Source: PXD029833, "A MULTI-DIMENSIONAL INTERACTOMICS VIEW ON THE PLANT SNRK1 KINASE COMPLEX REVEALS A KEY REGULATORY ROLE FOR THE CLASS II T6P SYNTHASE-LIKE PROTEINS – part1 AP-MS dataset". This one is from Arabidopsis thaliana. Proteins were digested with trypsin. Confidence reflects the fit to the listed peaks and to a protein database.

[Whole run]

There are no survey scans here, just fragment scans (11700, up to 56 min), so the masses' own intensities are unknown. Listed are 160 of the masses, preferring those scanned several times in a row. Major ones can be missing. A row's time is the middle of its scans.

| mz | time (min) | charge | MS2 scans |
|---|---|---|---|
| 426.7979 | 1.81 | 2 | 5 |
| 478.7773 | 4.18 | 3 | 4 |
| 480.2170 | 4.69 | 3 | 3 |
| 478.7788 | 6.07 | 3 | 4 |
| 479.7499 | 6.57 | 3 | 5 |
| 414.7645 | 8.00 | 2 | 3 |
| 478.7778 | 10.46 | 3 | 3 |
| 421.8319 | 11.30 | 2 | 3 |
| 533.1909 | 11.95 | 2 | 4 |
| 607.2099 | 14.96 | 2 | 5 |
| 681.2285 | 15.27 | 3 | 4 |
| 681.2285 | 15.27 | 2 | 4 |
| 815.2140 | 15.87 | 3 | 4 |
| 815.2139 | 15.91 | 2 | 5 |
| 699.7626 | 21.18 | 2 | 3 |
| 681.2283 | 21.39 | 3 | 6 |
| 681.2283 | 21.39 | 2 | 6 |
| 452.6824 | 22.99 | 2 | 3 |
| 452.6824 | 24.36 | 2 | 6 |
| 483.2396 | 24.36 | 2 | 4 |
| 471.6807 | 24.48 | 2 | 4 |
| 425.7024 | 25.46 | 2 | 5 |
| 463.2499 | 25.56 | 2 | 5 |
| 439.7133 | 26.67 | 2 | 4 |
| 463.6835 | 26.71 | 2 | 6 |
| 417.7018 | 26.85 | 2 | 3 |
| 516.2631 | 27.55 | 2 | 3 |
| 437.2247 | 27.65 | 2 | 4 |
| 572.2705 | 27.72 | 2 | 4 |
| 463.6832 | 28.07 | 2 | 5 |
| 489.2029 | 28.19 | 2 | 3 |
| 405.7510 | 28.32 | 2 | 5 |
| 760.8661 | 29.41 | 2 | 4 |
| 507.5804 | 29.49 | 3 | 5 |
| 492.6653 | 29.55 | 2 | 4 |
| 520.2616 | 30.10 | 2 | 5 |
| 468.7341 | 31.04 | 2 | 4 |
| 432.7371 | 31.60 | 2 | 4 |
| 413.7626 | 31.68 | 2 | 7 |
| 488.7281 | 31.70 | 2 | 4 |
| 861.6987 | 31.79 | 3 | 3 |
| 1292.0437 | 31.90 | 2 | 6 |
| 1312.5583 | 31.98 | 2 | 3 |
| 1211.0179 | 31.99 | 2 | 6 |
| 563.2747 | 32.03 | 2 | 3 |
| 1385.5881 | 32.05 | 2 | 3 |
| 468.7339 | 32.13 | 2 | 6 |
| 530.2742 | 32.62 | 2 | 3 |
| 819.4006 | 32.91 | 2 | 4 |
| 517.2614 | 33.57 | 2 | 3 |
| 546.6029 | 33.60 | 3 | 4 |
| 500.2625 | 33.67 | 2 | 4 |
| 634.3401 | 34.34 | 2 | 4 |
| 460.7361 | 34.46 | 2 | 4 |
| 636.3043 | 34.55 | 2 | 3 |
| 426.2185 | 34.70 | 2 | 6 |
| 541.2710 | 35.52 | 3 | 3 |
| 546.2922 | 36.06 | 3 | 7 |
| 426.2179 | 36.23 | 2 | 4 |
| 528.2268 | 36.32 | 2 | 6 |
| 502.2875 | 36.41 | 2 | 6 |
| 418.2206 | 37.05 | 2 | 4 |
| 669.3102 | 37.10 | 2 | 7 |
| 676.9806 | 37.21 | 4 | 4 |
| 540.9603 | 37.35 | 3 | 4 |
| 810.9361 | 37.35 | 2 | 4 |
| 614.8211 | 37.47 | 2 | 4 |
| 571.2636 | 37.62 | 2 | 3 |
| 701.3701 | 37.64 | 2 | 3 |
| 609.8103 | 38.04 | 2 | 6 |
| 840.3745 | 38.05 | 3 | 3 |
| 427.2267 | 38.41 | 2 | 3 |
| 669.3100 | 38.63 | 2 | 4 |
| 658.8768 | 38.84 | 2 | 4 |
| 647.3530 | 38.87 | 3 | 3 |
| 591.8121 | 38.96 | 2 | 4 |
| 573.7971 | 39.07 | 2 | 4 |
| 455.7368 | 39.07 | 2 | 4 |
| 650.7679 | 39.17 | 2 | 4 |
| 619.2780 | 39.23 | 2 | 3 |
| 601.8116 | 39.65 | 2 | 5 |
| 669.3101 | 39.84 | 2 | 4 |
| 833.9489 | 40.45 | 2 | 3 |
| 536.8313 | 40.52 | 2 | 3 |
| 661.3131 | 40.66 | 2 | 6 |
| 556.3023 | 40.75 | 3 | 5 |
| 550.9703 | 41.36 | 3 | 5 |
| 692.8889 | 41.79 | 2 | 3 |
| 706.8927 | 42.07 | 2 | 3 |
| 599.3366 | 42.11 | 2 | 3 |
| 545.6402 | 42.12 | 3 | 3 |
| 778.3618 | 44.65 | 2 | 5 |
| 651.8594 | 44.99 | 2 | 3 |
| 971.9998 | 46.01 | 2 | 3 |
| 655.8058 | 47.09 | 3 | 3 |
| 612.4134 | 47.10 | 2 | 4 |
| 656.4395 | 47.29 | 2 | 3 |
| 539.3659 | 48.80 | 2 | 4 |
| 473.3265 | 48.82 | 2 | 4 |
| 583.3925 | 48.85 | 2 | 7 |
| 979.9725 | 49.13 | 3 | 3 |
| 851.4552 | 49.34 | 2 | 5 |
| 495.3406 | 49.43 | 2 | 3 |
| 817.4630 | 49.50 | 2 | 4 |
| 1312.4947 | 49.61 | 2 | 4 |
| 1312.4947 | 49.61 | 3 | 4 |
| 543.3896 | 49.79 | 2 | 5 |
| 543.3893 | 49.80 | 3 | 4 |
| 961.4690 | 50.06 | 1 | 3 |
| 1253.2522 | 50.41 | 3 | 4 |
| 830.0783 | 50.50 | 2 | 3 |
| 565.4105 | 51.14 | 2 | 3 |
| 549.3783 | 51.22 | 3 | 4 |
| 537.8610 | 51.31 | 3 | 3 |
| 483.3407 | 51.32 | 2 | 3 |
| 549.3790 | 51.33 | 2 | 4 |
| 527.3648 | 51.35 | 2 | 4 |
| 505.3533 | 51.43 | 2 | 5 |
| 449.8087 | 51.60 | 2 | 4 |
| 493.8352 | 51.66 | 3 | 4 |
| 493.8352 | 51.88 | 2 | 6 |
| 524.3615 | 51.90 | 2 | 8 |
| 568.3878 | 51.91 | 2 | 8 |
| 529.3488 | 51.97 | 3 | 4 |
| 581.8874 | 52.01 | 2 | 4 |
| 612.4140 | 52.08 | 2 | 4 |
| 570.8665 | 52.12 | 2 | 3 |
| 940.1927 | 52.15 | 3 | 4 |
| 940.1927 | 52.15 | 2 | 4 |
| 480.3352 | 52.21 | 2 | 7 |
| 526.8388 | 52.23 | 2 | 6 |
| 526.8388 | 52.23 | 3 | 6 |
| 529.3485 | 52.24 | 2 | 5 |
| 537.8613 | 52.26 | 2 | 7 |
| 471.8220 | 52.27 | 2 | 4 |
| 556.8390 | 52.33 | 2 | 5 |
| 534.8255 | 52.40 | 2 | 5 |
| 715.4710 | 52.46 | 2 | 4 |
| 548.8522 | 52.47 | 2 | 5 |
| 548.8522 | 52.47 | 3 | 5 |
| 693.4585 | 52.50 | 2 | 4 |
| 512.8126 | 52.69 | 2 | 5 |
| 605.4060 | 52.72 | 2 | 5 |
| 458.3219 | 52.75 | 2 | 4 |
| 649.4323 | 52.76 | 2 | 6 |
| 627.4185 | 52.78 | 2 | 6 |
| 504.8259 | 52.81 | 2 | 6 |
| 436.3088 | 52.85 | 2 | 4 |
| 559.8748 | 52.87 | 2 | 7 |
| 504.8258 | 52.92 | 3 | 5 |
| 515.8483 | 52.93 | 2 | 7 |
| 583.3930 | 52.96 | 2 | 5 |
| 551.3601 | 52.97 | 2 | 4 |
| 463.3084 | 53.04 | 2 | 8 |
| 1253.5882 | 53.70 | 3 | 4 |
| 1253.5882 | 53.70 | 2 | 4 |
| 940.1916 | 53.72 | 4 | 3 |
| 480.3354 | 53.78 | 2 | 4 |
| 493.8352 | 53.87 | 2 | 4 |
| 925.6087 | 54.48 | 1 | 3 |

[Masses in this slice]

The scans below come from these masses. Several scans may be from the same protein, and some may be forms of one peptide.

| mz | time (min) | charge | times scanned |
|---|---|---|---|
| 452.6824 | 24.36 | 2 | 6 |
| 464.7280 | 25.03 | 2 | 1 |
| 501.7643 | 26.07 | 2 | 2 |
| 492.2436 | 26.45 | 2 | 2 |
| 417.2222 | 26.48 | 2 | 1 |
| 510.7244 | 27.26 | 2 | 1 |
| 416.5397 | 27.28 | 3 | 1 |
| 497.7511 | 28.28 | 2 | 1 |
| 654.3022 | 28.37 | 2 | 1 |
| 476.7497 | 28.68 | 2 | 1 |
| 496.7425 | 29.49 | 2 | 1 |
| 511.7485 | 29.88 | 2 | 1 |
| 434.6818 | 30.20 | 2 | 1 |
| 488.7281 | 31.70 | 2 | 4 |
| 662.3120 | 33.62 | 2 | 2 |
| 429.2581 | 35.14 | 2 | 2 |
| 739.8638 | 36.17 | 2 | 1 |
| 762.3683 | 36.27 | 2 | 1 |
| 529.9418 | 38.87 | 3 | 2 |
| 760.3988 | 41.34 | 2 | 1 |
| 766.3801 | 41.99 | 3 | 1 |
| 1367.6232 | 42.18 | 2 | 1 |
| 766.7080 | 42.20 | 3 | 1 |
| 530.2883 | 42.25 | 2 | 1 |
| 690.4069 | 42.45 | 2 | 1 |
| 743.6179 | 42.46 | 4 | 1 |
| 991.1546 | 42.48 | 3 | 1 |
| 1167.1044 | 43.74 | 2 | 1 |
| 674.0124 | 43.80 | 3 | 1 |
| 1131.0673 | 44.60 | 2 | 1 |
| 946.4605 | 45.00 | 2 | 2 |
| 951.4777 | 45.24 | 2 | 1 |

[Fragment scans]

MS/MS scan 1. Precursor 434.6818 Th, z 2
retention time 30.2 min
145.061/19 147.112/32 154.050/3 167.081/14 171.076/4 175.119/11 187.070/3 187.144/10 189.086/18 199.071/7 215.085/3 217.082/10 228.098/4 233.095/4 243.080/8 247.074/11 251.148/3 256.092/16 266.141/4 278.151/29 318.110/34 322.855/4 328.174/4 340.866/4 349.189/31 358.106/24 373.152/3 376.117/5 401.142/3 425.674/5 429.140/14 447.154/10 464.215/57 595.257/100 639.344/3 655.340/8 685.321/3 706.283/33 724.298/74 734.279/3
Assigned peaks:
  147.112 y1 +K
  278.151 y2 +M
  349.189 y3 +A
  464.215 y4 +D
  595.257 y5 +M
  724.298 y6 +E
  145.061 b2 +GS
  706.283 y6-H2O
  256.092 b3-H2O
  425.674 precursor-H2O^2+
  187.070 DA internal
  189.086 SE-CO internal
  199.071 SE-H2O internal
  217.082 SE internal
  247.074 MD internal
  318.110 MDA internal
  358.106 EMD-H2O internal
  376.117 EMD internal
  447.154 EMDA internal
Candidates, best first: {"GSEMDAMK": 0.99}
From: hypothetical protein (At3g52220, A0A384L4L6)

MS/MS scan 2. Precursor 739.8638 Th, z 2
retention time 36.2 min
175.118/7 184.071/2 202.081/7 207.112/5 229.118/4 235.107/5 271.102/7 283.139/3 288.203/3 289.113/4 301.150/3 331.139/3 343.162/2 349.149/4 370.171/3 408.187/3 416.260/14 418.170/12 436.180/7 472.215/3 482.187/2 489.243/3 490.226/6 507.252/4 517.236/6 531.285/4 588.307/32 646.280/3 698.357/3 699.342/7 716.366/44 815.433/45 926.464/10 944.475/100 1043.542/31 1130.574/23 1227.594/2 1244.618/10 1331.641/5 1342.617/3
Assigned peaks:
  175.118 y1 +R
  288.203 y2 +I
  416.260 y3 +Q
  531.285 y4 +D
  588.307 y5 +G
  716.366 y6 +Q
  815.433 y7 +V
  944.475 y8 +E
  1043.542 y9 +V
  1130.574 y10 +S
  1244.618 y11 +N
  1331.641 y12 +S
  235.107 b2 +FS
  349.149 b3 +N
  436.180 b4 +S
  698.357 y6-H2O
  699.342 y6-NH3
  926.464 y8-H2O
  1227.594 y11-NH3
  331.139 b3-H2O
  418.170 b4-H2O
  517.236 b5-H2O
  646.280 b6-H2O
  207.112 a2
  408.187 a4
  184.071 SN-H2O internal
  202.081 SN internal
  229.118 VE internal
  271.102 SNS-H2O internal
  283.139 NSV-H2O internal
  289.113 SNS internal
  301.150 NSV internal
Candidates, best first: {"FSNSVEVQGDQIR": 0.99}
From: La-related protein 1A (LARP1A, Q940X9)

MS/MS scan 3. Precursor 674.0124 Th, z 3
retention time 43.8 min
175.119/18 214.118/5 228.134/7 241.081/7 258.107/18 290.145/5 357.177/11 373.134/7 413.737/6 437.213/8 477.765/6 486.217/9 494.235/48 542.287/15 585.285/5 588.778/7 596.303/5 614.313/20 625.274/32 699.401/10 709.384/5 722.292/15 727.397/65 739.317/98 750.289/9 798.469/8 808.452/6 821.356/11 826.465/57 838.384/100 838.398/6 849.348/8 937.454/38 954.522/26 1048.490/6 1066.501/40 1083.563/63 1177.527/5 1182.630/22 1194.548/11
Assigned peaks:
  175.119 y1 +R
  290.145 y2 +D
  437.213 y3 +F
  494.235 y4 +G
  625.274 y5 +M
  739.317 y6 +N
  838.384 y7 +V
  937.454 y8 +V
  1066.501 y9 +E
  1194.548 y10 +Q
  614.313 b5
  727.397 b6 +I
  826.465 b7 +V
  413.737 b7^2+
  954.522 b8 +Q
  477.765 b8^2+
  1083.563 b9 +E
  542.287 b9^2+
  1182.630 b10 +V
  722.292 y6-NH3
  821.356 y7-NH3
  1048.490 y9-H2O
  1177.527 y10-NH3
  588.778 y10-H2O^2+
  596.303 b5-H2O
  709.384 b6-H2O
  808.452 b7-H2O
  699.401 a6
  798.469 a7
  214.118 VN internal
  228.134 IN internal
  258.107 QE internal
  357.177 INE internal
  373.134 NEE internal
  486.217 INEE internal
Candidates, best first: {"KINEEIVQEVVNMGFDR": 0.99}
From: SNF1-related protein kinase catalytic subunit alpha KIN11 (KIN11, P92958)

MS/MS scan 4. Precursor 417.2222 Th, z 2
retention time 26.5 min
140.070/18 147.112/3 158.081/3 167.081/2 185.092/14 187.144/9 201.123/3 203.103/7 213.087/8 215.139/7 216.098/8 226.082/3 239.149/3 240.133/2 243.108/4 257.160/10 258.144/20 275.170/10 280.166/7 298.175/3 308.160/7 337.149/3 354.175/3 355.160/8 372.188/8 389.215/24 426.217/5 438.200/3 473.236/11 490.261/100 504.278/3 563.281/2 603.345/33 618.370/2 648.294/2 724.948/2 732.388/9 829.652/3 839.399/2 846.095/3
Assigned peaks:
  147.112 y1 +K
  275.170 y2 +Q
  389.215 y3 +N
  490.261 y4 +T
  603.345 y5 +I
  257.160 y2-H2O
  258.144 y2-NH3
  372.188 y3-NH3
  473.236 y4-NH3
  213.087 b2-H2O
  203.103 a2
  187.144 TI-CO internal
  215.139 TI internal
  216.098 TN internal
  243.108 NQ internal
Candidates, best first: {"ETITNQK": 0.99}
From: La-related protein 1A (LARP1A, Q940X9)

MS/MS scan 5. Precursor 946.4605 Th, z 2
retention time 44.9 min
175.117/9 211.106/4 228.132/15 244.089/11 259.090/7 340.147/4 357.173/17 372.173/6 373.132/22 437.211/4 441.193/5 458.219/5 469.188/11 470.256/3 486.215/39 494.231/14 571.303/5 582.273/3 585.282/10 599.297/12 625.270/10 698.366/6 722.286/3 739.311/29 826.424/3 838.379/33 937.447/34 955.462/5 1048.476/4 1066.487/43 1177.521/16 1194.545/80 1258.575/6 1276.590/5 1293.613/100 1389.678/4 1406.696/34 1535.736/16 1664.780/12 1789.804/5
Compared with scan 3, this peptide measures about 128.11 Da lighter. Recurring here: that scan's y3, y4, y5, y6, y7, y8, y9 and y10. Shifted by that mass: that scan's b5 to 486.215 (b4 here), b6 to 599.297 (b5 here), b7 to 698.366 (b6 here), b8 to 826.424 (b7 here), b9 to 955.462 (b8 here).
Assigned peaks:
  175.117 y1 +R
  437.211 y3 +FD
  494.231 y4 +G
  625.270 y5 +M
  739.311 y6 +N
  838.379 y7 +V
  937.447 y8 +V
  1066.487 y9 +E
  1194.545 y10 +Q
  1293.613 y11 +V
  1406.696 y12 +I
  1535.736 y13 +E
  1664.780 y14 +E
  228.132 b2 +IN
  357.173 b3 +E
  486.215 b4 +E
  599.297 b5 +I
  698.366 b6 +V
  826.424 b7 +Q
  955.462 b8 +E
  722.286 y6-NH3
  1048.476 y9-H2O
  1177.521 y10-NH3
  1276.590 y11-NH3
  1389.678 y12-NH3
  211.106 b2-NH3
  340.147 b3-NH3
  469.188 b4-NH3
  582.273 b5-NH3
  458.219 a4
  571.303 a5
  244.089 NE internal
  259.090 EE internal
  372.173 EEI internal
  373.132 NEE internal
  470.256 EIVQ internal
Candidates, best first: {"INEEIVQEVVNMGFDR": 0.99}
From: SNF1-related protein kinase catalytic subunit alpha KIN11 (KIN11, P92958)

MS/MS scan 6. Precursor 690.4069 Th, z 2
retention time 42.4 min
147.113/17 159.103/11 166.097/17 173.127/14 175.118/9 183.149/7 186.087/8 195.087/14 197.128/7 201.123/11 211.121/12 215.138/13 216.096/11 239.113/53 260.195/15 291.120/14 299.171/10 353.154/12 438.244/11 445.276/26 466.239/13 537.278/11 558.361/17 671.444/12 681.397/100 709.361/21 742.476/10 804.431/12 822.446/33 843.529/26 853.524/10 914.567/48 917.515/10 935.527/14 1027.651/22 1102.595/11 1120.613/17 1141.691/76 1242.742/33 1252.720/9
Assigned peaks:
  147.113 y1 +K
  260.195 y2 +I
  445.276 y4 +GQ
  558.361 y5 +L
  671.444 y6 +L
  742.476 y7 +A
  843.529 y8 +T
  914.567 y9 +A
  1027.651 y10 +I
  1141.691 y11 +N
  1242.742 y12 +T
  239.113 b2 +HT
  353.154 b3 +N
  466.239 b4 +I
  537.278 b5 +A
  709.361 b7 +TA
  822.446 b8 +L
  935.527 b9 +L
  1120.613 b11 +GQ
  804.431 b8-H2O
  917.515 b9-H2O
  1102.595 b11-H2O
  211.121 a2
  438.244 a4
  681.397 precursor-H2O^2+
  186.087 GQ internal
  216.096 TN internal
  299.171 NIA internal
Candidates, best first: {"HTNIATALLGQIK": 0.99}
From: SEC1 family transport protein SLY1 (SLY1, Q9SL48)

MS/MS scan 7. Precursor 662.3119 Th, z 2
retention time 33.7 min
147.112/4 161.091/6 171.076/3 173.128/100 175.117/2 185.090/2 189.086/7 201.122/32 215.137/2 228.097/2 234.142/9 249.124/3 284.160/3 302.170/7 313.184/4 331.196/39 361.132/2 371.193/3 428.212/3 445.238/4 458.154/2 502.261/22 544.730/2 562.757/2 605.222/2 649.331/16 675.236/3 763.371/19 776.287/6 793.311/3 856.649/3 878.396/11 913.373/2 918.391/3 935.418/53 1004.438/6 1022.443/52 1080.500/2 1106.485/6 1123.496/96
Assigned peaks:
  147.112 y1 +K
  234.142 y2 +S
  331.196 y3 +P
  445.238 y4 +N
  502.261 y5 +G
  649.331 y6 +F
  763.371 y7 +N
  878.396 y8 +D
  935.418 y9 +G
  1022.443 y10 +S
  1123.496 y11 +T
  201.122 b2 +SI
  302.170 b3 +T
  313.184 y3-H2O
  918.391 y9-NH3
  1004.438 y10-H2O
  284.160 b3-H2O
  371.193 b4-H2O
  428.212 b5-H2O
  173.128 a2
  161.091 TS-CO internal
  171.076 TS-H2O internal
  185.090 PS internal
  189.086 TS internal
  215.137 IT internal
  361.132 TSGD internal
Candidates, best first: {"SITSGDNFGNPSK": 0.99}
From: La-related protein 1A (LARP1A, Q940X9)

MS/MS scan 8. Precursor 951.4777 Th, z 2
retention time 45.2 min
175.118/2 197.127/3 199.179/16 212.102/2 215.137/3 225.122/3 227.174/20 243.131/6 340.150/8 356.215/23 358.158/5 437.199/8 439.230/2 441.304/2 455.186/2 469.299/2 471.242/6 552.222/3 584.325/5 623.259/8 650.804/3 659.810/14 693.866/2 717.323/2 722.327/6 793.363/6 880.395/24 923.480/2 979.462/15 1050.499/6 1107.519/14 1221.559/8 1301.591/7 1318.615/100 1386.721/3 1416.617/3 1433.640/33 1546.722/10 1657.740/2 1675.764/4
Assigned peaks:
  175.118 y1 +R
  437.199 y3 +MM
  552.222 y4 +D
  623.259 y5 +A
  722.327 y6 +V
  793.363 y7 +A
  880.395 y8 +S
  979.462 y9 +V
  1050.499 y10 +A
  1107.519 y11 +G
  1221.559 y12 +N
  1318.615 y13 +P
  659.810 y13^2+
  1433.640 y14 +D
  717.323 y14^2+
  1546.722 y15 +I
  1675.764 y16 +E
  227.174 b2 +LL
  356.215 b3 +E
  469.299 b4 +I
  584.325 b5 +D
  923.480 b9
  1301.591 y13-NH3
  650.804 y13-H2O^2+
  1416.617 y14-NH3
  1657.740 y16-H2O
  199.179 a2
  441.304 a4
  212.102 PN internal
  215.137 LE-CO internal
  225.122 LE-H2O internal
  243.131 LE internal
  340.150 EID-H2O internal
  358.158 EID internal
  439.230 PNGAV internal
  471.242 LEID internal
Candidates, best first: {"LLEIDPNGAVSAVADMMR": 0.99}
From: Stearoyl-[acyl-carrier-protein] 9-desaturase 6, chloroplastic (S-ACP-DES6, Q84VY3)

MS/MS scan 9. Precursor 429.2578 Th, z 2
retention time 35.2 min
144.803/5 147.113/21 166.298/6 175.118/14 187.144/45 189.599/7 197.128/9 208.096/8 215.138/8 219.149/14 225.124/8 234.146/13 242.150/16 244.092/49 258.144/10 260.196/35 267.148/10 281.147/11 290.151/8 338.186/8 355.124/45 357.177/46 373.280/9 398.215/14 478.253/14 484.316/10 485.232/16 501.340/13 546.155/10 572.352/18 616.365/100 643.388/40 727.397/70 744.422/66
Assigned peaks:
  147.113 y1 +K
  260.196 y2 +I
  373.280 y3 +L
  501.340 y4 +Q
  616.365 y5 +D
  744.422 y6 +Q
  242.150 b2 +LQ
  357.177 b3 +D
  485.232 b4 +Q
  484.316 y4-NH3
  727.397 y6-NH3
  225.124 b2-NH3
  244.092 QD internal
Candidates, best first: {"LQDQLIK": 0.99}
From: Pentatricopeptide repeat-containing protein At3g49240, mitochondrial (EMB1796, Q9M3A8)

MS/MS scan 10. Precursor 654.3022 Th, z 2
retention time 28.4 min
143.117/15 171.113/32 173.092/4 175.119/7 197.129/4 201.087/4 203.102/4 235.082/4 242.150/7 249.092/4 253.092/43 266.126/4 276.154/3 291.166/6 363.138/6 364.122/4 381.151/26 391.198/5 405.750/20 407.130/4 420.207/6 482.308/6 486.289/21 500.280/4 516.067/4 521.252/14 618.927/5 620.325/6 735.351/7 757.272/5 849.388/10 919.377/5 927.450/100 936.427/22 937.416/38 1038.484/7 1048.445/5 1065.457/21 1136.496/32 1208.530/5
Assigned peaks:
  175.119 y1 +R
  500.280 y4 +PVE
  927.450 y8
  253.092 b2 +DH
  381.151 b3 +Q
  1038.484 y9-NH3
  235.082 b2-H2O
  363.138 b3-H2O
  364.122 b3-NH3
Candidates, best first: {"DHQPNESPVER": 0.90}
From: Probable WRKY transcription factor 47 (WRKY47, Q9ZSI7)
Apparently also in the isolation window: VAAESNDVTEGSK (2+, m/z 653.81): b2 171.113, b3 242.150, y3 291.166, y4 420.207, y5 521.252, y6 620.325, y7 735.351, y8 849.388, y9 936.427, y11 1136.496

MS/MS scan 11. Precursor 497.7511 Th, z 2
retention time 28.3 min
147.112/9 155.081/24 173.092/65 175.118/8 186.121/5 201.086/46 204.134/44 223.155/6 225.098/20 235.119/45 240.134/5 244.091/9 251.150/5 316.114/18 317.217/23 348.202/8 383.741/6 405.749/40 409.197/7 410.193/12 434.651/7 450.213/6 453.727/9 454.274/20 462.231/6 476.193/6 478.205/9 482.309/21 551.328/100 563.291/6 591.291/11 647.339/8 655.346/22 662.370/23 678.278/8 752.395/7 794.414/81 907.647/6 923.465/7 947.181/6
Assigned peaks:
  147.112 y1 +K
  204.134 y2 +G
  317.217 y3 +I
  454.274 y4 +H
  551.328 y5 +P
  794.414 y7 +DQ
  462.231 y8^2+ +E
  201.086 b2 +AE
  316.114 b3 +D
  678.278 b6 +QPH
  186.121 y2-H2O
  173.092 a2
  223.155 HI-CO internal
  235.119 PH internal
  244.091 DQ internal
  251.150 HI internal
  348.202 PHI internal
  478.205 DQPH internal
Candidates, best first: {"AEDQPHIGK": 0.99}
From: Protein EXPORTIN 1A (XPO1, Q9SMV6)

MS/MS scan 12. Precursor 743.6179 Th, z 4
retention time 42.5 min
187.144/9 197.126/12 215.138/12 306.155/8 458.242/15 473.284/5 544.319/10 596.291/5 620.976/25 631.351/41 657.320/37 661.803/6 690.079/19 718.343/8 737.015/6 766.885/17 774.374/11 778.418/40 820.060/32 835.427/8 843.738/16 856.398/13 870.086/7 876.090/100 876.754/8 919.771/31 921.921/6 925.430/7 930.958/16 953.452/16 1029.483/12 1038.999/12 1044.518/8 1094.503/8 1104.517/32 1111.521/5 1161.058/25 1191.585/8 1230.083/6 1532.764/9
Assigned peaks:
  473.284 y4
  544.319 y5 +A
  631.351 y6 +S
  778.418 y7 +F
  458.242 y8^2+ +H
  1044.518 y9 +E
  1191.585 y10 +F
  596.291 y10^2+
  1532.764 y13 +PML
  766.885 y13^2+
  930.958 y16^2+ +GRD
  620.976 y16^3+
  1038.999 y18^2+ +TD
  1104.517 y19^2+ +M
  1161.058 y20^2+ +L
  774.374 y20^3+
  820.060 y21^3+ +H
  843.738 y22^3+ +A
  876.090 y23^3+ +P
  657.320 y23^4+
  919.771 y24^3+ +M
  690.079 y24^4+
  953.452 y25^3+ +T
  215.138 b2 +IT
  1111.521 b10
  197.126 b2-H2O
  187.144 a2
  306.155 PAH internal
Candidates, best first: {"ITMPAHLMTDGRDPMLFEHFSAVAQR": 0.99}
From: Stearoyl-[acyl-carrier-protein] 9-desaturase 6, chloroplastic (S-ACP-DES6, Q84VY3)

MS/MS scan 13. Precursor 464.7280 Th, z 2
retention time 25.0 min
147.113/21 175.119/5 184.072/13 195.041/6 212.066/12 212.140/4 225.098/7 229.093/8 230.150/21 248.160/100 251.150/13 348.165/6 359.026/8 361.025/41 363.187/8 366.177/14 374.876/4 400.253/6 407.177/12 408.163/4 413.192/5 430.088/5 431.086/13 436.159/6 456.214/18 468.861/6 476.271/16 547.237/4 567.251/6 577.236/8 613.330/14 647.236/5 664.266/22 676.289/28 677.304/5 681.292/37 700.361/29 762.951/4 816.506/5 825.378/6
Assigned peaks:
  147.113 y1 +K
  248.160 y2 +T
  363.187 y3 +D
  476.271 y4 +L
  613.330 y5 +H
  700.361 y6 +S
  229.093 b2 +NN
  681.292 b6
  230.150 y2-H2O
  212.066 b2-NH3
  436.159 b4-NH3
  664.266 b6-NH3
  456.214 precursor-NH3^2+
  225.098 SH internal
  251.150 HL internal
  366.177 HLD internal
Candidates, best first: {"NNSHLDTK": 0.99}
From: La-related protein 1A (LARP1A, Q940X9)

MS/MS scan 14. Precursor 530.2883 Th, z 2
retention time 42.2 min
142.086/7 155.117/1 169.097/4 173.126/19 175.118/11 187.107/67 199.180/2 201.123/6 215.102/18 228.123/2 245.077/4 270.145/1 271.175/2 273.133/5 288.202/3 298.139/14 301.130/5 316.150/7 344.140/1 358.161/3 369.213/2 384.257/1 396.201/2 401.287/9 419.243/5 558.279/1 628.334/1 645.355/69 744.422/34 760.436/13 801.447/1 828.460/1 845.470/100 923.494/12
Assigned peaks:
  175.118 y1 +R
  288.202 y2 +I
  401.287 y3 +L
  645.355 y5 +DE
  744.422 y6 +V
  845.470 y7 +T
  215.102 b2 +DV
  316.150 b3 +T
  271.175 y2-NH3
  384.257 y3-NH3
  628.334 y5-NH3
  298.139 b3-H2O
  187.107 a2
  173.126 VT-CO internal
  201.123 VT internal
  245.077 DE internal
  358.161 DEL internal
Candidates, best first: {"DVTVDELIR": 0.99}
From: Transcription and mRNA export factor ENY2 (ENY2, Q6NQ54)

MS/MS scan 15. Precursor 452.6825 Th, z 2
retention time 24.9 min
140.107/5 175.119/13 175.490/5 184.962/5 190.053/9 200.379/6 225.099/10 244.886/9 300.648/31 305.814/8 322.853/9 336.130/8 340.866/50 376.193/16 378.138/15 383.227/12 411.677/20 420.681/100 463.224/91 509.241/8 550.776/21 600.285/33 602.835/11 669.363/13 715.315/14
Assigned peaks:
  175.119 y1 +R
  376.193 y3 +SN
  463.224 y4 +S
  600.285 y5 +H
  300.648 y5^2+
  715.315 y6 +D
  190.053 b1 +(+42.01)-M(+15.99)
  378.138 b3-CH4SO
  420.681 precursor-CH4SO^2+
Candidates, best first: {"(+42.01)-M(+15.99)DHSSNR": 0.99}
From: SNF1-related protein kinase catalytic subunit alpha KIN11 (KIN11, P92958)

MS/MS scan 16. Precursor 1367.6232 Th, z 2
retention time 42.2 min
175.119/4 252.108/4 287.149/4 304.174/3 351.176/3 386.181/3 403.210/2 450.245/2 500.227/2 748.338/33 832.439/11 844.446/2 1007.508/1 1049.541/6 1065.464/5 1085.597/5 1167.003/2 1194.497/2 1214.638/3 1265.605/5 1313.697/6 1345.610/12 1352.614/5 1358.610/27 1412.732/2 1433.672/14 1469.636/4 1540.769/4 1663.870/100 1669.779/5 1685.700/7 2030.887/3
Assigned peaks:
  175.119 y1 +R
  403.210 y3 +PM
  748.338 y7
  1065.464 y10 +TTD
  1194.497 y11 +E
  1469.636 y13 +FQ
  1685.700 y15 +SE
  304.174 b2 +FR
  1049.541 b9
  1265.605 b11 +SE
  1540.769 b13 +FQ
  1669.779 b14 +E
  386.181 y3-NH3
  500.227 y4-NH3
  287.149 b2-NH3
  1358.610 precursor-H2O^2+
Candidates, best first: {"FRVPSGYLESEFQETTDSGSNPMR": 0.90}
From: SNF1-related protein kinase catalytic subunit alpha KIN11 (KIN11, P92958)

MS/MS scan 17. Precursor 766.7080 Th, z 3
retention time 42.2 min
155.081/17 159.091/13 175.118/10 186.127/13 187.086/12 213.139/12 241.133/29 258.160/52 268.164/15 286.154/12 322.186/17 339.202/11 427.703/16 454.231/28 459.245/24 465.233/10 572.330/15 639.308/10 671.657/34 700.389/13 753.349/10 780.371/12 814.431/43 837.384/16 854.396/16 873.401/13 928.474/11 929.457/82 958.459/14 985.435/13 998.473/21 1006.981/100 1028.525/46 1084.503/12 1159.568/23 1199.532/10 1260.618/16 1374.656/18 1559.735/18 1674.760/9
Assigned peaks:
  175.118 y1 +R
  322.186 y2 +F
  459.245 y3 +H
  572.330 y4 +L
  700.389 y5 +Q
  814.431 y6 +N
  929.457 y7 +N(+0.98)
  465.233 y7^2+
  1028.525 y8 +V
  1159.568 y9 +M
  1260.618 y10 +T
  1374.656 y11 +N
  1559.735 y13 +GQ
  780.371 y13^2+
  1674.760 y14 +D
  873.401 y15^2+ +A
  958.459 y17^2+ +GL
  639.308 y17^3+
  1006.981 y18^2+ +P
  671.657 y18^3+
  286.154 b2 +WV
  998.473 y18-NH3^2+
  258.160 a2
  155.081 PG internal
  268.164 PGL internal
  339.202 PGLA internal
  454.231 PGLAD internal
  159.091 imm W
Candidates, best first: {"WVPGLADGQNTMVN(+0.98)NQLHFR": 0.95}
From: SNF1-related protein kinase catalytic subunit alpha KIN11 (KIN11, P92958)

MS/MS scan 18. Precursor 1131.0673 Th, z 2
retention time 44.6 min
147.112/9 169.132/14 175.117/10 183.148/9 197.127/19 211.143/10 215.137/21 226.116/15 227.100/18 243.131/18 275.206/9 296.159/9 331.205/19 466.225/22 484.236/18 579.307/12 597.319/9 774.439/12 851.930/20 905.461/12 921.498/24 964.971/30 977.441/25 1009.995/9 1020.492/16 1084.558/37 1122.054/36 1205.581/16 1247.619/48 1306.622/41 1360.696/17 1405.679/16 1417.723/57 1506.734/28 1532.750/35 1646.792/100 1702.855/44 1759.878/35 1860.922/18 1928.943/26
Assigned peaks:
  147.112 y1 +K
  275.206 y2 +K
  921.498 y7
  1084.558 y8 +Y
  1247.619 y9 +Y
  1360.696 y10 +L
  1417.723 y11 +G
  1532.750 y12 +D
  1646.792 y13 +N
  1759.878 y14 +I
  1860.922 y15 +T
  1009.995 y17^2+ +AS
  243.131 b2 +EL
  296.159 b3-H2O
  484.236 b5-H2O
  597.319 b6-H2O
  215.137 a2
  1122.054 precursor-H2O^2+
Candidates, best first: {"ELASTINDGLYYFEQELKK": 0.99}
From: La-related protein 1A (LARP1A, Q940X9)

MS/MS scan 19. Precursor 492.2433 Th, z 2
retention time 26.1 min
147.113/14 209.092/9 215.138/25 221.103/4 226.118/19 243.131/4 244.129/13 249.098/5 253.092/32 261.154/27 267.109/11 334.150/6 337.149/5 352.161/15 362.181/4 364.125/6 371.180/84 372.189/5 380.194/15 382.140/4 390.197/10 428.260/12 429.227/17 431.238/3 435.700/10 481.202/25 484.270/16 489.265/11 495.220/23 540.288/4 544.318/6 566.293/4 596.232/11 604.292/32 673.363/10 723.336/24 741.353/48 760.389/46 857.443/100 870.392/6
Assigned peaks:
  147.113 y1 +K
  261.154 y2 +N
  390.197 y3 +E
  489.265 y4 +V
  604.292 y5 +D
  741.353 y6 +H
  371.180 y6^2+
  870.392 y7 +E
  435.700 y7^2+
  243.131 b2 +LE
  380.194 b3 +H
  495.220 b4 +D
  723.336 b6 +VE
  244.129 y2-NH3
  372.189 y3-H2O
  362.181 b3-H2O
  215.138 a2
  249.098 EH-H2O internal
  253.092 HD internal
  267.109 EH internal
  352.161 HDV internal
  481.202 EHDV internal
Candidates, best first: {"LEHDVENK": 0.99}
From: Protein STABILIZED1 (STA1, Q9ZT71)

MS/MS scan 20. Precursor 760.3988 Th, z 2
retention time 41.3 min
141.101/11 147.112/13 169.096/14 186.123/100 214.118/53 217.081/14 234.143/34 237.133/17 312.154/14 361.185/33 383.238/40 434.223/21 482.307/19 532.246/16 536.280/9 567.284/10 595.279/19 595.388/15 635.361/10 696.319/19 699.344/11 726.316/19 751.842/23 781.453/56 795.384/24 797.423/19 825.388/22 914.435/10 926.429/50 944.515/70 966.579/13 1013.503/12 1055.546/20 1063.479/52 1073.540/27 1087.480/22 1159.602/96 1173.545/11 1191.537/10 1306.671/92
Assigned peaks:
  147.112 y1 +K
  383.238 y3 +HV
  482.307 y4 +V
  595.388 y5 +I
  781.453 y7 +GE
  944.515 y8 +Y
  1159.602 y10 +SQ
  1306.671 y11 +F
  214.118 b2 +NV
  361.185 b3 +F
  1055.546 y9-NH3
  186.123 a2
  237.133 VH internal
Candidates, best first: {"NVFSQYGEIVHVK": 0.99}
From: Polyadenylate-binding protein RBP45B (RBP45B, Q9SAB3)
Apparently also in the isolation window: DTLQHMVFDAESK (2+, m/z 760.85): b2 217.081, y2 234.143, y4 434.223, b5 595.279, y6 696.319, b6 726.316, y7 795.384, b7 825.388, y8 926.429, y9 1063.479, b9 1087.480, y10 1191.537

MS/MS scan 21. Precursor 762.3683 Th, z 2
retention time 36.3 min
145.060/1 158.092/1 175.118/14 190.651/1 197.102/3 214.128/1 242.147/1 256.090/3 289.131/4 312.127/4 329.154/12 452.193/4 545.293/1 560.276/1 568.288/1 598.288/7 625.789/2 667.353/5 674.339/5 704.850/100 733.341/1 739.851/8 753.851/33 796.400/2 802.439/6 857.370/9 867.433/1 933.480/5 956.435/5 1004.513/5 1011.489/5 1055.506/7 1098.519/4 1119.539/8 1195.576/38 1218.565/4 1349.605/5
Assigned peaks:
  175.118 y1 +R
  568.288 y4 +VYM
  667.353 y5 +V
  796.400 y6 +E
  867.433 y7 +A
  1011.489 y9 +GS
  1098.519 y10 +S
  1195.576 y11 +P
  598.288 y11^2+
  704.850 y13^2+ +GR
  329.154 b3 +N(+0.98)GR
  857.370 b9
  956.435 b10 +V
  1055.506 b11 +V
  1218.565 b12 +Y
  1349.605 b13 +M
  158.092 y1-NH3
  289.131 y2-NH3
  452.193 y3-NH3
  312.127 b3-NH3
  145.060 a2
  753.851 precursor-NH3^2+
  214.128 GR internal
Candidates, best first: {"N(+0.98)GRPSGSAEVVYMR": 0.99}
From: THO complex subunit 4C (ALY3, Q94EH8)

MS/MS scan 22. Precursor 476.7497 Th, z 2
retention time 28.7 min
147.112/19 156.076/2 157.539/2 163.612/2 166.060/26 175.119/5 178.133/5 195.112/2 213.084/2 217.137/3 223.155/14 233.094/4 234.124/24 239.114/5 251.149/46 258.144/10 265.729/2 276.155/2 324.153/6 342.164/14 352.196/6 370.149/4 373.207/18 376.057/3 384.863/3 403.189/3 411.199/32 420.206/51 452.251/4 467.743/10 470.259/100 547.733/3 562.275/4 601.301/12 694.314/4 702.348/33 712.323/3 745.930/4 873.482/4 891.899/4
Assigned peaks:
  147.112 y1 +K
  276.155 y2 +E
  373.207 y3 +P
  470.259 y4 +P
  601.301 y5 +M
  702.348 y6 +T
  420.206 y7^2+ +H
  251.149 b2 +IH
  352.196 b3 +T
  258.144 y2-H2O
  452.251 y4-H2O
  411.199 y7-H2O^2+
  562.275 b5-H2O
  223.155 a2
  467.743 precursor-H2O^2+
  195.112 PP internal
  233.094 TM internal
  239.114 HT internal
  324.153 PPE internal
Candidates, best first: {"IHTMPPEK": 0.99}
From: Stearoyl-[acyl-carrier-protein] 9-desaturase 6, chloroplastic (S-ACP-DES6, Q84VY3)

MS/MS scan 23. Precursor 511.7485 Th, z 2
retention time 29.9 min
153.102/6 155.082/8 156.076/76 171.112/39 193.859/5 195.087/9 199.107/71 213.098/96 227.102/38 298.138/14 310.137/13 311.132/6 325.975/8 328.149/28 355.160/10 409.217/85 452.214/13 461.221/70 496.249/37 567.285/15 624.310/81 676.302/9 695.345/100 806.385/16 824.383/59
Assigned peaks:
  156.076 y1 +H
  213.098 y2 +G
  409.217 y4 +PV
  496.249 y5 +S
  567.285 y6 +A
  624.310 y7 +G
  695.345 y8 +A
  824.383 y9 +E
  461.221 y10^2+ +P
  199.107 b2 +TP
  328.149 b3 +E
  195.087 y2-H2O
  806.385 y9-H2O
  452.214 y10-H2O^2+
  310.137 b3-H2O
  171.112 a2
  227.102 PE internal
  298.138 PEA internal
  355.160 PEAG internal
Candidates, best first: {"TPEAGASPVGH": 0.99}
From: SNF1-related protein kinase catalytic subunit alpha KIN11 (KIN11, P92958)

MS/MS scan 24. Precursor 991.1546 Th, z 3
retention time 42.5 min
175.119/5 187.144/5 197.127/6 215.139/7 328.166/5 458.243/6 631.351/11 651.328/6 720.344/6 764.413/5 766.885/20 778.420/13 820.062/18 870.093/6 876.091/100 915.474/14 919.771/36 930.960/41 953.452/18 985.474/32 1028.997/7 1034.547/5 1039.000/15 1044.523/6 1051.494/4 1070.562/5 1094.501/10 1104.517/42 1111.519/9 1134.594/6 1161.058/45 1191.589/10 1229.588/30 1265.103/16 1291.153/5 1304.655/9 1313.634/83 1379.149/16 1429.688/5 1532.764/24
Same neutral mass as scan 12, in a different charge state and at about the same time. Recurring here: scan 12's y13^2+, y16^2+, y18^2+, y19^2+, y20^2+, y23^3+, y24^3+ and y25^3+.
Assigned peaks:
  175.119 y1 +R
  631.351 y6
  778.420 y7 +F
  915.474 y8 +H
  458.243 y8^2+
  1044.523 y9 +E
  1191.589 y10 +F
  1532.764 y13 +PML
  766.885 y13^2+
  930.960 y16^2+ +GRD
  1039.000 y18^2+ +TD
  1104.517 y19^2+ +M
  1161.058 y20^2+ +L
  1229.588 y21^2+ +H
  1265.103 y22^2+ +A
  1313.634 y23^2+ +P
  876.091 y23^3+
  1379.149 y24^2+ +M
  919.771 y24^3+
  1429.688 y25^2+ +T
  953.452 y25^3+
  215.139 b2 +IT
  651.328 b6
  764.413 b7 +L
  1111.519 b10 +MTD
  720.344 b13^2+ +GRD
  197.127 b2-H2O
  328.166 b3-H2O
  187.144 a2
  985.474 precursor-NH3^3+
Candidates, best first: {"ITMPAHLMTDGRDPMLFEHFSAVAQR": 0.99}
From: Stearoyl-[acyl-carrier-protein] 9-desaturase 6, chloroplastic (S-ACP-DES6, Q84VY3)

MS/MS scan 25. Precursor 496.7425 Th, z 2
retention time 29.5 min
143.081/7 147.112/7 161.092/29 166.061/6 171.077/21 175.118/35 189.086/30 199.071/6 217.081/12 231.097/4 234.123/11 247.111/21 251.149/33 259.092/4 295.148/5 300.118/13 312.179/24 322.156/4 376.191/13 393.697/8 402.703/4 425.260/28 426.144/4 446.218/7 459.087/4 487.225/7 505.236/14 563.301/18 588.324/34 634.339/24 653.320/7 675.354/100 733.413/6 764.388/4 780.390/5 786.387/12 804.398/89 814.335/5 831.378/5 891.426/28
Assigned peaks:
  175.118 y1 +R
  312.179 y2 +H
  425.260 y3 +L
  588.324 y4 +Y
  675.354 y5 +S
  804.398 y6 +E
  402.703 y6^2+
  891.426 y7 +S
  446.218 y7^2+
  189.086 b2 +TS
  295.148 y2-NH3
  786.387 y6-H2O
  393.697 y6-H2O^2+
  171.077 b2-H2O
  300.118 b3-H2O
  161.092 a2
  199.071 SE-H2O internal
  217.081 SE internal
  251.149 LH internal
Candidates, best first: {"TSESYLHR": 0.99}
From: DEAD-box ATP-dependent RNA helicase 12 (RH12, Q9M2E0) (or a close relative)

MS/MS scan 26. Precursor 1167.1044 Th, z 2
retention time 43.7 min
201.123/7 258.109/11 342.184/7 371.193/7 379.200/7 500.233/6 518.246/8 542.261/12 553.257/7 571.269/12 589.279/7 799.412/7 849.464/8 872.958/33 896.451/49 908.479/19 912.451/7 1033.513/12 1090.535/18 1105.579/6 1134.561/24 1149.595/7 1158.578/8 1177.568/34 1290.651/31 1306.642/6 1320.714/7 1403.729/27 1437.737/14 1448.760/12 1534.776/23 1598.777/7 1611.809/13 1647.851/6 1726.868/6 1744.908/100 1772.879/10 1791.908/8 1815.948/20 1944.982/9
Assigned peaks:
  379.200 y3 +TMK
  542.261 y4 +Y
  896.451 y8
  1033.513 y9 +H
  1090.535 y10 +G
  1177.568 y11 +S
  1290.651 y12 +L
  1403.729 y13 +L
  1647.851 y15 +IM
  1744.908 y16 +P
  872.958 y16^2+
  1815.948 y17 +A
  908.479 y17^2+
  1944.982 y18 +E
  518.246 b5
  589.279 b6 +A
  799.412 b8 +PI
  1437.737 b14
  1534.776 b15 +P
  1791.908 b18 +SAV
  258.109 b3-H2O
  371.193 b4-H2O
  500.233 b5-H2O
  571.269 b6-H2O
  912.451 b9-H2O
  1158.578 precursor-NH3^2+
  201.123 SL internal
  342.184 PIM internal
Candidates, best first: {"TSSLEAPIMLLSGHPSAVYTMK": 0.90}
From: At2g43770 (At2g43770, O22826)

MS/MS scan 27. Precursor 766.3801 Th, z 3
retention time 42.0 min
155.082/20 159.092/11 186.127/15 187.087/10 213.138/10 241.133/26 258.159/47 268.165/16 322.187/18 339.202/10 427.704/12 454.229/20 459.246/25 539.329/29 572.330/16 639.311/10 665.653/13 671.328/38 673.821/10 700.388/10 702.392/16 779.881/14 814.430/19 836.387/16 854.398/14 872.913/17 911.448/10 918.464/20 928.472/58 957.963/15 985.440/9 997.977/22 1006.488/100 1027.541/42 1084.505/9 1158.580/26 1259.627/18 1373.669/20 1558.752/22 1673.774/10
Compared with scan 17, the neutral mass is about 0.98 Da lighter. The peaks in common include that scan's y2, y3, y4, y5 and y6. Shifted by that mass: that scan's y7 to 928.472, y8 to 1027.541, y9 to 1158.580, y10 to 1259.627, y11 to 1373.669.
Assigned peaks:
  322.187 y2 +FR
  459.246 y3 +H
  572.330 y4 +L
  700.388 y5 +Q
  814.430 y6 +N
  928.472 y7 +N
  1027.541 y8 +V
  1158.580 y9 +M
  1259.627 y10 +T
  1373.669 y11 +N
  1558.752 y13 +GQ
  779.881 y13^2+
  1673.774 y14 +D
  872.913 y15^2+ +A
  957.963 y17^2+ +GL
  1006.488 y18^2+ +P
  671.328 y18^3+
  911.448 y7-NH3
  997.977 y18-NH3^2+
  258.159 a2
  155.082 PG internal
  268.165 PGL internal
  339.202 PGLA internal
  454.229 PGLAD internal
  159.092 imm W
Candidates, best first: {"WVPGLADGQNTMVNNQLHFR": 0.99}
From: SNF1-related protein kinase catalytic subunit alpha KIN11 (KIN11, P92958)

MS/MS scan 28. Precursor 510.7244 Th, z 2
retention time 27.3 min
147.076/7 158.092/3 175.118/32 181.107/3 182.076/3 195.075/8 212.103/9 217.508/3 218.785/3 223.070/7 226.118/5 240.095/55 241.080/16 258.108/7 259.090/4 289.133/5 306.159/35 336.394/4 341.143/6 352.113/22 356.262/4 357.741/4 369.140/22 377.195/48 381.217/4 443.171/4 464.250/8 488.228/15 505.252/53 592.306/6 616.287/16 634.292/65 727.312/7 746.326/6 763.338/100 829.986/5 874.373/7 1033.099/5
Assigned peaks:
  175.118 y1 +R
  306.159 y2 +M
  377.195 y3 +A
  505.252 y4 +Q
  634.292 y5 +E
  763.338 y6 +E
  258.108 b2 +EQ
  158.092 y1-NH3
  289.133 y2-NH3
  488.228 y4-NH3
  616.287 y5-H2O
  874.373 y7-NH3
  240.095 b2-H2O
  241.080 b2-NH3
  369.140 b3-H2O
  259.090 EE internal
Candidates, best first: {"EQEEQAMR": 0.99}
From: hypothetical protein (At3g52220, A0A384L4L6)

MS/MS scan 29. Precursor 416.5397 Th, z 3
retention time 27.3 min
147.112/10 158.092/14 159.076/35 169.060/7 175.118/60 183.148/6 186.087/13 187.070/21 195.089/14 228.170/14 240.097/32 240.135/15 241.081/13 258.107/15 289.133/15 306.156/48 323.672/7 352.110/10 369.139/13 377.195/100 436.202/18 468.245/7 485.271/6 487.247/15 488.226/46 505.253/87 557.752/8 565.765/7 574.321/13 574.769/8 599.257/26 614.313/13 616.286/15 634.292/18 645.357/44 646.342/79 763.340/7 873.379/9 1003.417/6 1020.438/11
Compared with scan 28, this peptide measures about 227.16 Da heavier. Shared peaks include scan 28's y1, y2, y3, y4, y5 and y6. Shifted by that mass: that scan's b2 to 485.271 (b4 here).
Assigned peaks:
  175.118 y1 +R
  306.156 y2 +M
  377.195 y3 +A
  505.253 y4 +Q
  634.292 y5 +E
  763.340 y6 +E
  1020.438 y8 +EQ
  574.769 y9^2+ +K
  228.170 b2 +VK
  485.271 b4 +EQ
  614.313 b5 +E
  158.092 y1-NH3
  289.133 y2-NH3
  488.226 y4-NH3
  616.286 y5-H2O
  873.379 y7-H2O
  1003.417 y8-NH3
  565.765 y9-H2O^2+
  468.245 b4-NH3
  240.097 EQ-H2O internal
  258.107 EQ internal
Candidates, best first: {"VKEQEEQAMR": 0.99}
From: hypothetical protein (At3g52220, A0A384L4L6)

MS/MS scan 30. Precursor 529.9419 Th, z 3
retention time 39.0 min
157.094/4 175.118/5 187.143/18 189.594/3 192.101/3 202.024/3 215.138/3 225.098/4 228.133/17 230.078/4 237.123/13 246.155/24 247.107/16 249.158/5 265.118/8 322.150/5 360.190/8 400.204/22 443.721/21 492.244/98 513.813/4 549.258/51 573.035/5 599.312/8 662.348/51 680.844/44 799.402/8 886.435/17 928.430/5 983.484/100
Assigned peaks:
  175.118 y1 +R
  246.155 y2 +A
  549.258 y5 +SSE
  662.348 y6 +L
  799.402 y7 +H
  400.204 y7^2+
  886.435 y8 +S
  443.721 y8^2+
  983.484 y9 +P
  599.312 y11^2+ +TL
  680.844 y12^2+ +Y
  228.133 b3 +GGI
  492.244 b5 +YT
  187.143 TL-CO internal
  215.138 TL internal
  225.098 SH internal
  237.123 YT-CO internal
  247.107 YT-H2O internal
  265.118 YT internal
  322.150 PSH internal
Candidates, best first: {"GGIYTLPSHLSSEAR": 0.99}
From: SNF1-related protein kinase catalytic subunit alpha KIN11 (KIN11, P92958)

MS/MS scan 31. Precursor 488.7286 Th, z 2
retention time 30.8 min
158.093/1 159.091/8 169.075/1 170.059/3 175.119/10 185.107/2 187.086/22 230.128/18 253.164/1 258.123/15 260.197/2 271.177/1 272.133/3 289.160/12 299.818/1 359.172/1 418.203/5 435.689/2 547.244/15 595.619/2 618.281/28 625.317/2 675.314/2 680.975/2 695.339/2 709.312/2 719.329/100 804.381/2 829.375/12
Assigned peaks:
  175.119 y1 +R
  289.160 y2 +N
  418.203 y3 +E
  547.244 y4 +E
  618.281 y5 +A
  719.329 y6 +T
  258.123 b2 +AW
  359.172 b3 +T
  158.093 y1-NH3
  272.133 y2-NH3
  230.128 a2
  159.091 imm W
Candidates, best first: {"AWTAEENR": 0.99}
From: Stearoyl-[acyl-carrier-protein] 9-desaturase 6, chloroplastic (S-ACP-DES6, Q84VY3) (or a close relative)

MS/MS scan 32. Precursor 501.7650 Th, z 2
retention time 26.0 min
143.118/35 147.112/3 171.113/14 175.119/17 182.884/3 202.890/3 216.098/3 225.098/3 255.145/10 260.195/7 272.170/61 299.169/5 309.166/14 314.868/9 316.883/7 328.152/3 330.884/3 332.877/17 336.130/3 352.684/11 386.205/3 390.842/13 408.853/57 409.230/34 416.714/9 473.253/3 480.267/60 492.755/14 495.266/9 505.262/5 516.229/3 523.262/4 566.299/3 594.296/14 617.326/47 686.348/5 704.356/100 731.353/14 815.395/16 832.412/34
Assigned peaks: none made
Candidates, best first: no confident match

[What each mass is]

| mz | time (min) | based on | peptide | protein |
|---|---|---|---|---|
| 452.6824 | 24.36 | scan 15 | (+42.01)-M(+15.99)DHSSNR | KIN11 |
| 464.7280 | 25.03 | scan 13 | NNSHLDTK | LARP1A |
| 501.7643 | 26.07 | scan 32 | unknown | - |
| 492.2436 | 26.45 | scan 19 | LEHDVENK | STA1 |
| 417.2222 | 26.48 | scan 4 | ETITNQK | LARP1A |
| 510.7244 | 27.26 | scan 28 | EQEEQAMR | hypothetical protein (A0A384L4L6) |
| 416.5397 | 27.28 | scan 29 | VKEQEEQAMR | hypothetical protein (A0A384L4L6) |
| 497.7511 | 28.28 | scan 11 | AEDQPHIGK | XPO1 |
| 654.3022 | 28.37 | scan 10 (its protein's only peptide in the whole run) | DHQPNESPVER | WRKY47 (rests on one peptide) |
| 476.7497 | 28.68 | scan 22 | IHTMPPEK | S-ACP-DES6 |
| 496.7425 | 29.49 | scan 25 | TSESYLHR | RH12 (or a close relative) |
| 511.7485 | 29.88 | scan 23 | TPEAGASPVGH | KIN11 |
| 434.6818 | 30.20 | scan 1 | GSEMDAMK | hypothetical protein (A0A384L4L6) |
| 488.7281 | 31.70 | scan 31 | AWTAEENR | S-ACP-DES6 (or a close relative) |
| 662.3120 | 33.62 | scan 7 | SITSGDNFGNPSK | LARP1A |
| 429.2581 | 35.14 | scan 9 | LQDQLIK | EMB1796 |
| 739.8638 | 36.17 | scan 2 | FSNSVEVQGDQIR | LARP1A |
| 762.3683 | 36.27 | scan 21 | N(+0.98)GRPSGSAEVVYMR | ALY3 |
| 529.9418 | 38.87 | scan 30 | GGIYTLPSHLSSEAR | KIN11 |
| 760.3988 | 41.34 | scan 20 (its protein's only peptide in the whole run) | NVFSQYGEIVHVK | RBP45B (rests on one peptide) |
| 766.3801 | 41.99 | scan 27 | WVPGLADGQNTMVNNQLHFR | KIN11 |
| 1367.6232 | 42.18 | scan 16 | FRVPSGYLESEFQETTDSGSNPMR | KIN11 |
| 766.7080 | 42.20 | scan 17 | WVPGLADGQNTMVN(+0.98)NQLHFR | KIN11 |
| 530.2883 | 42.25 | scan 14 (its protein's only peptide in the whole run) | DVTVDELIR | ENY2 (rests on one peptide) |
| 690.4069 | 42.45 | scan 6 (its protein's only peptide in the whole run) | HTNIATALLGQIK | SLY1 (rests on one peptide) |
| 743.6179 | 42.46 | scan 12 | ITMPAHLMTDGRDPMLFEHFSAVAQR | S-ACP-DES6 |
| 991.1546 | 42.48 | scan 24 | ITMPAHLMTDGRDPMLFEHFSAVAQR | S-ACP-DES6 |
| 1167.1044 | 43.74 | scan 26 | TSSLEAPIMLLSGHPSAVYTMK | At2g43770 (O22826) |
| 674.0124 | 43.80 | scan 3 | KINEEIVQEVVNMGFDR | KIN11 |
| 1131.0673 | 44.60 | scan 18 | ELASTINDGLYYFEQELKK | LARP1A |
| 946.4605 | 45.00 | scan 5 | INEEIVQEVVNMGFDR | KIN11 |
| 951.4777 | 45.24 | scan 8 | LLEIDPNGAVSAVADMMR | S-ACP-DES6 |

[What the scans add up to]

- Scans 1, 28 and 29: 3 peptides of hypothetical protein (At3g52220, A0A384L4L6). These scans cover residues 59-66 and 72-81 of its 237 residues.
- Scans 2, 4, 7, 13 and 18: 5 peptides of La-related protein 1A (LARP1A, Q940X9). These scans cover residues 338-350, 381-393, 509-527, 535-542 and 815-821 of its 826 residues.
- Scans 3, 5, 15, 16, 17, 23, 27 and 30: 7 peptides of SNF1-related protein kinase catalytic subunit alpha KIN11 (KIN11, P92958). These scans cover residues 1-7, 232-246, 293-309, 336-370 and 433-452 of its 512 residues.
- Scans 8, 12, 22, 24 and 31: 4 peptides of Stearoyl-[acyl-carrier-protein] 9-desaturase 6, chloroplastic (S-ACP-DES6, Q84VY3). These scans cover residues 52-59, 163-170, 268-285 and 288-313 of its 391 residues. 1 of the peptides could also come from a close relative.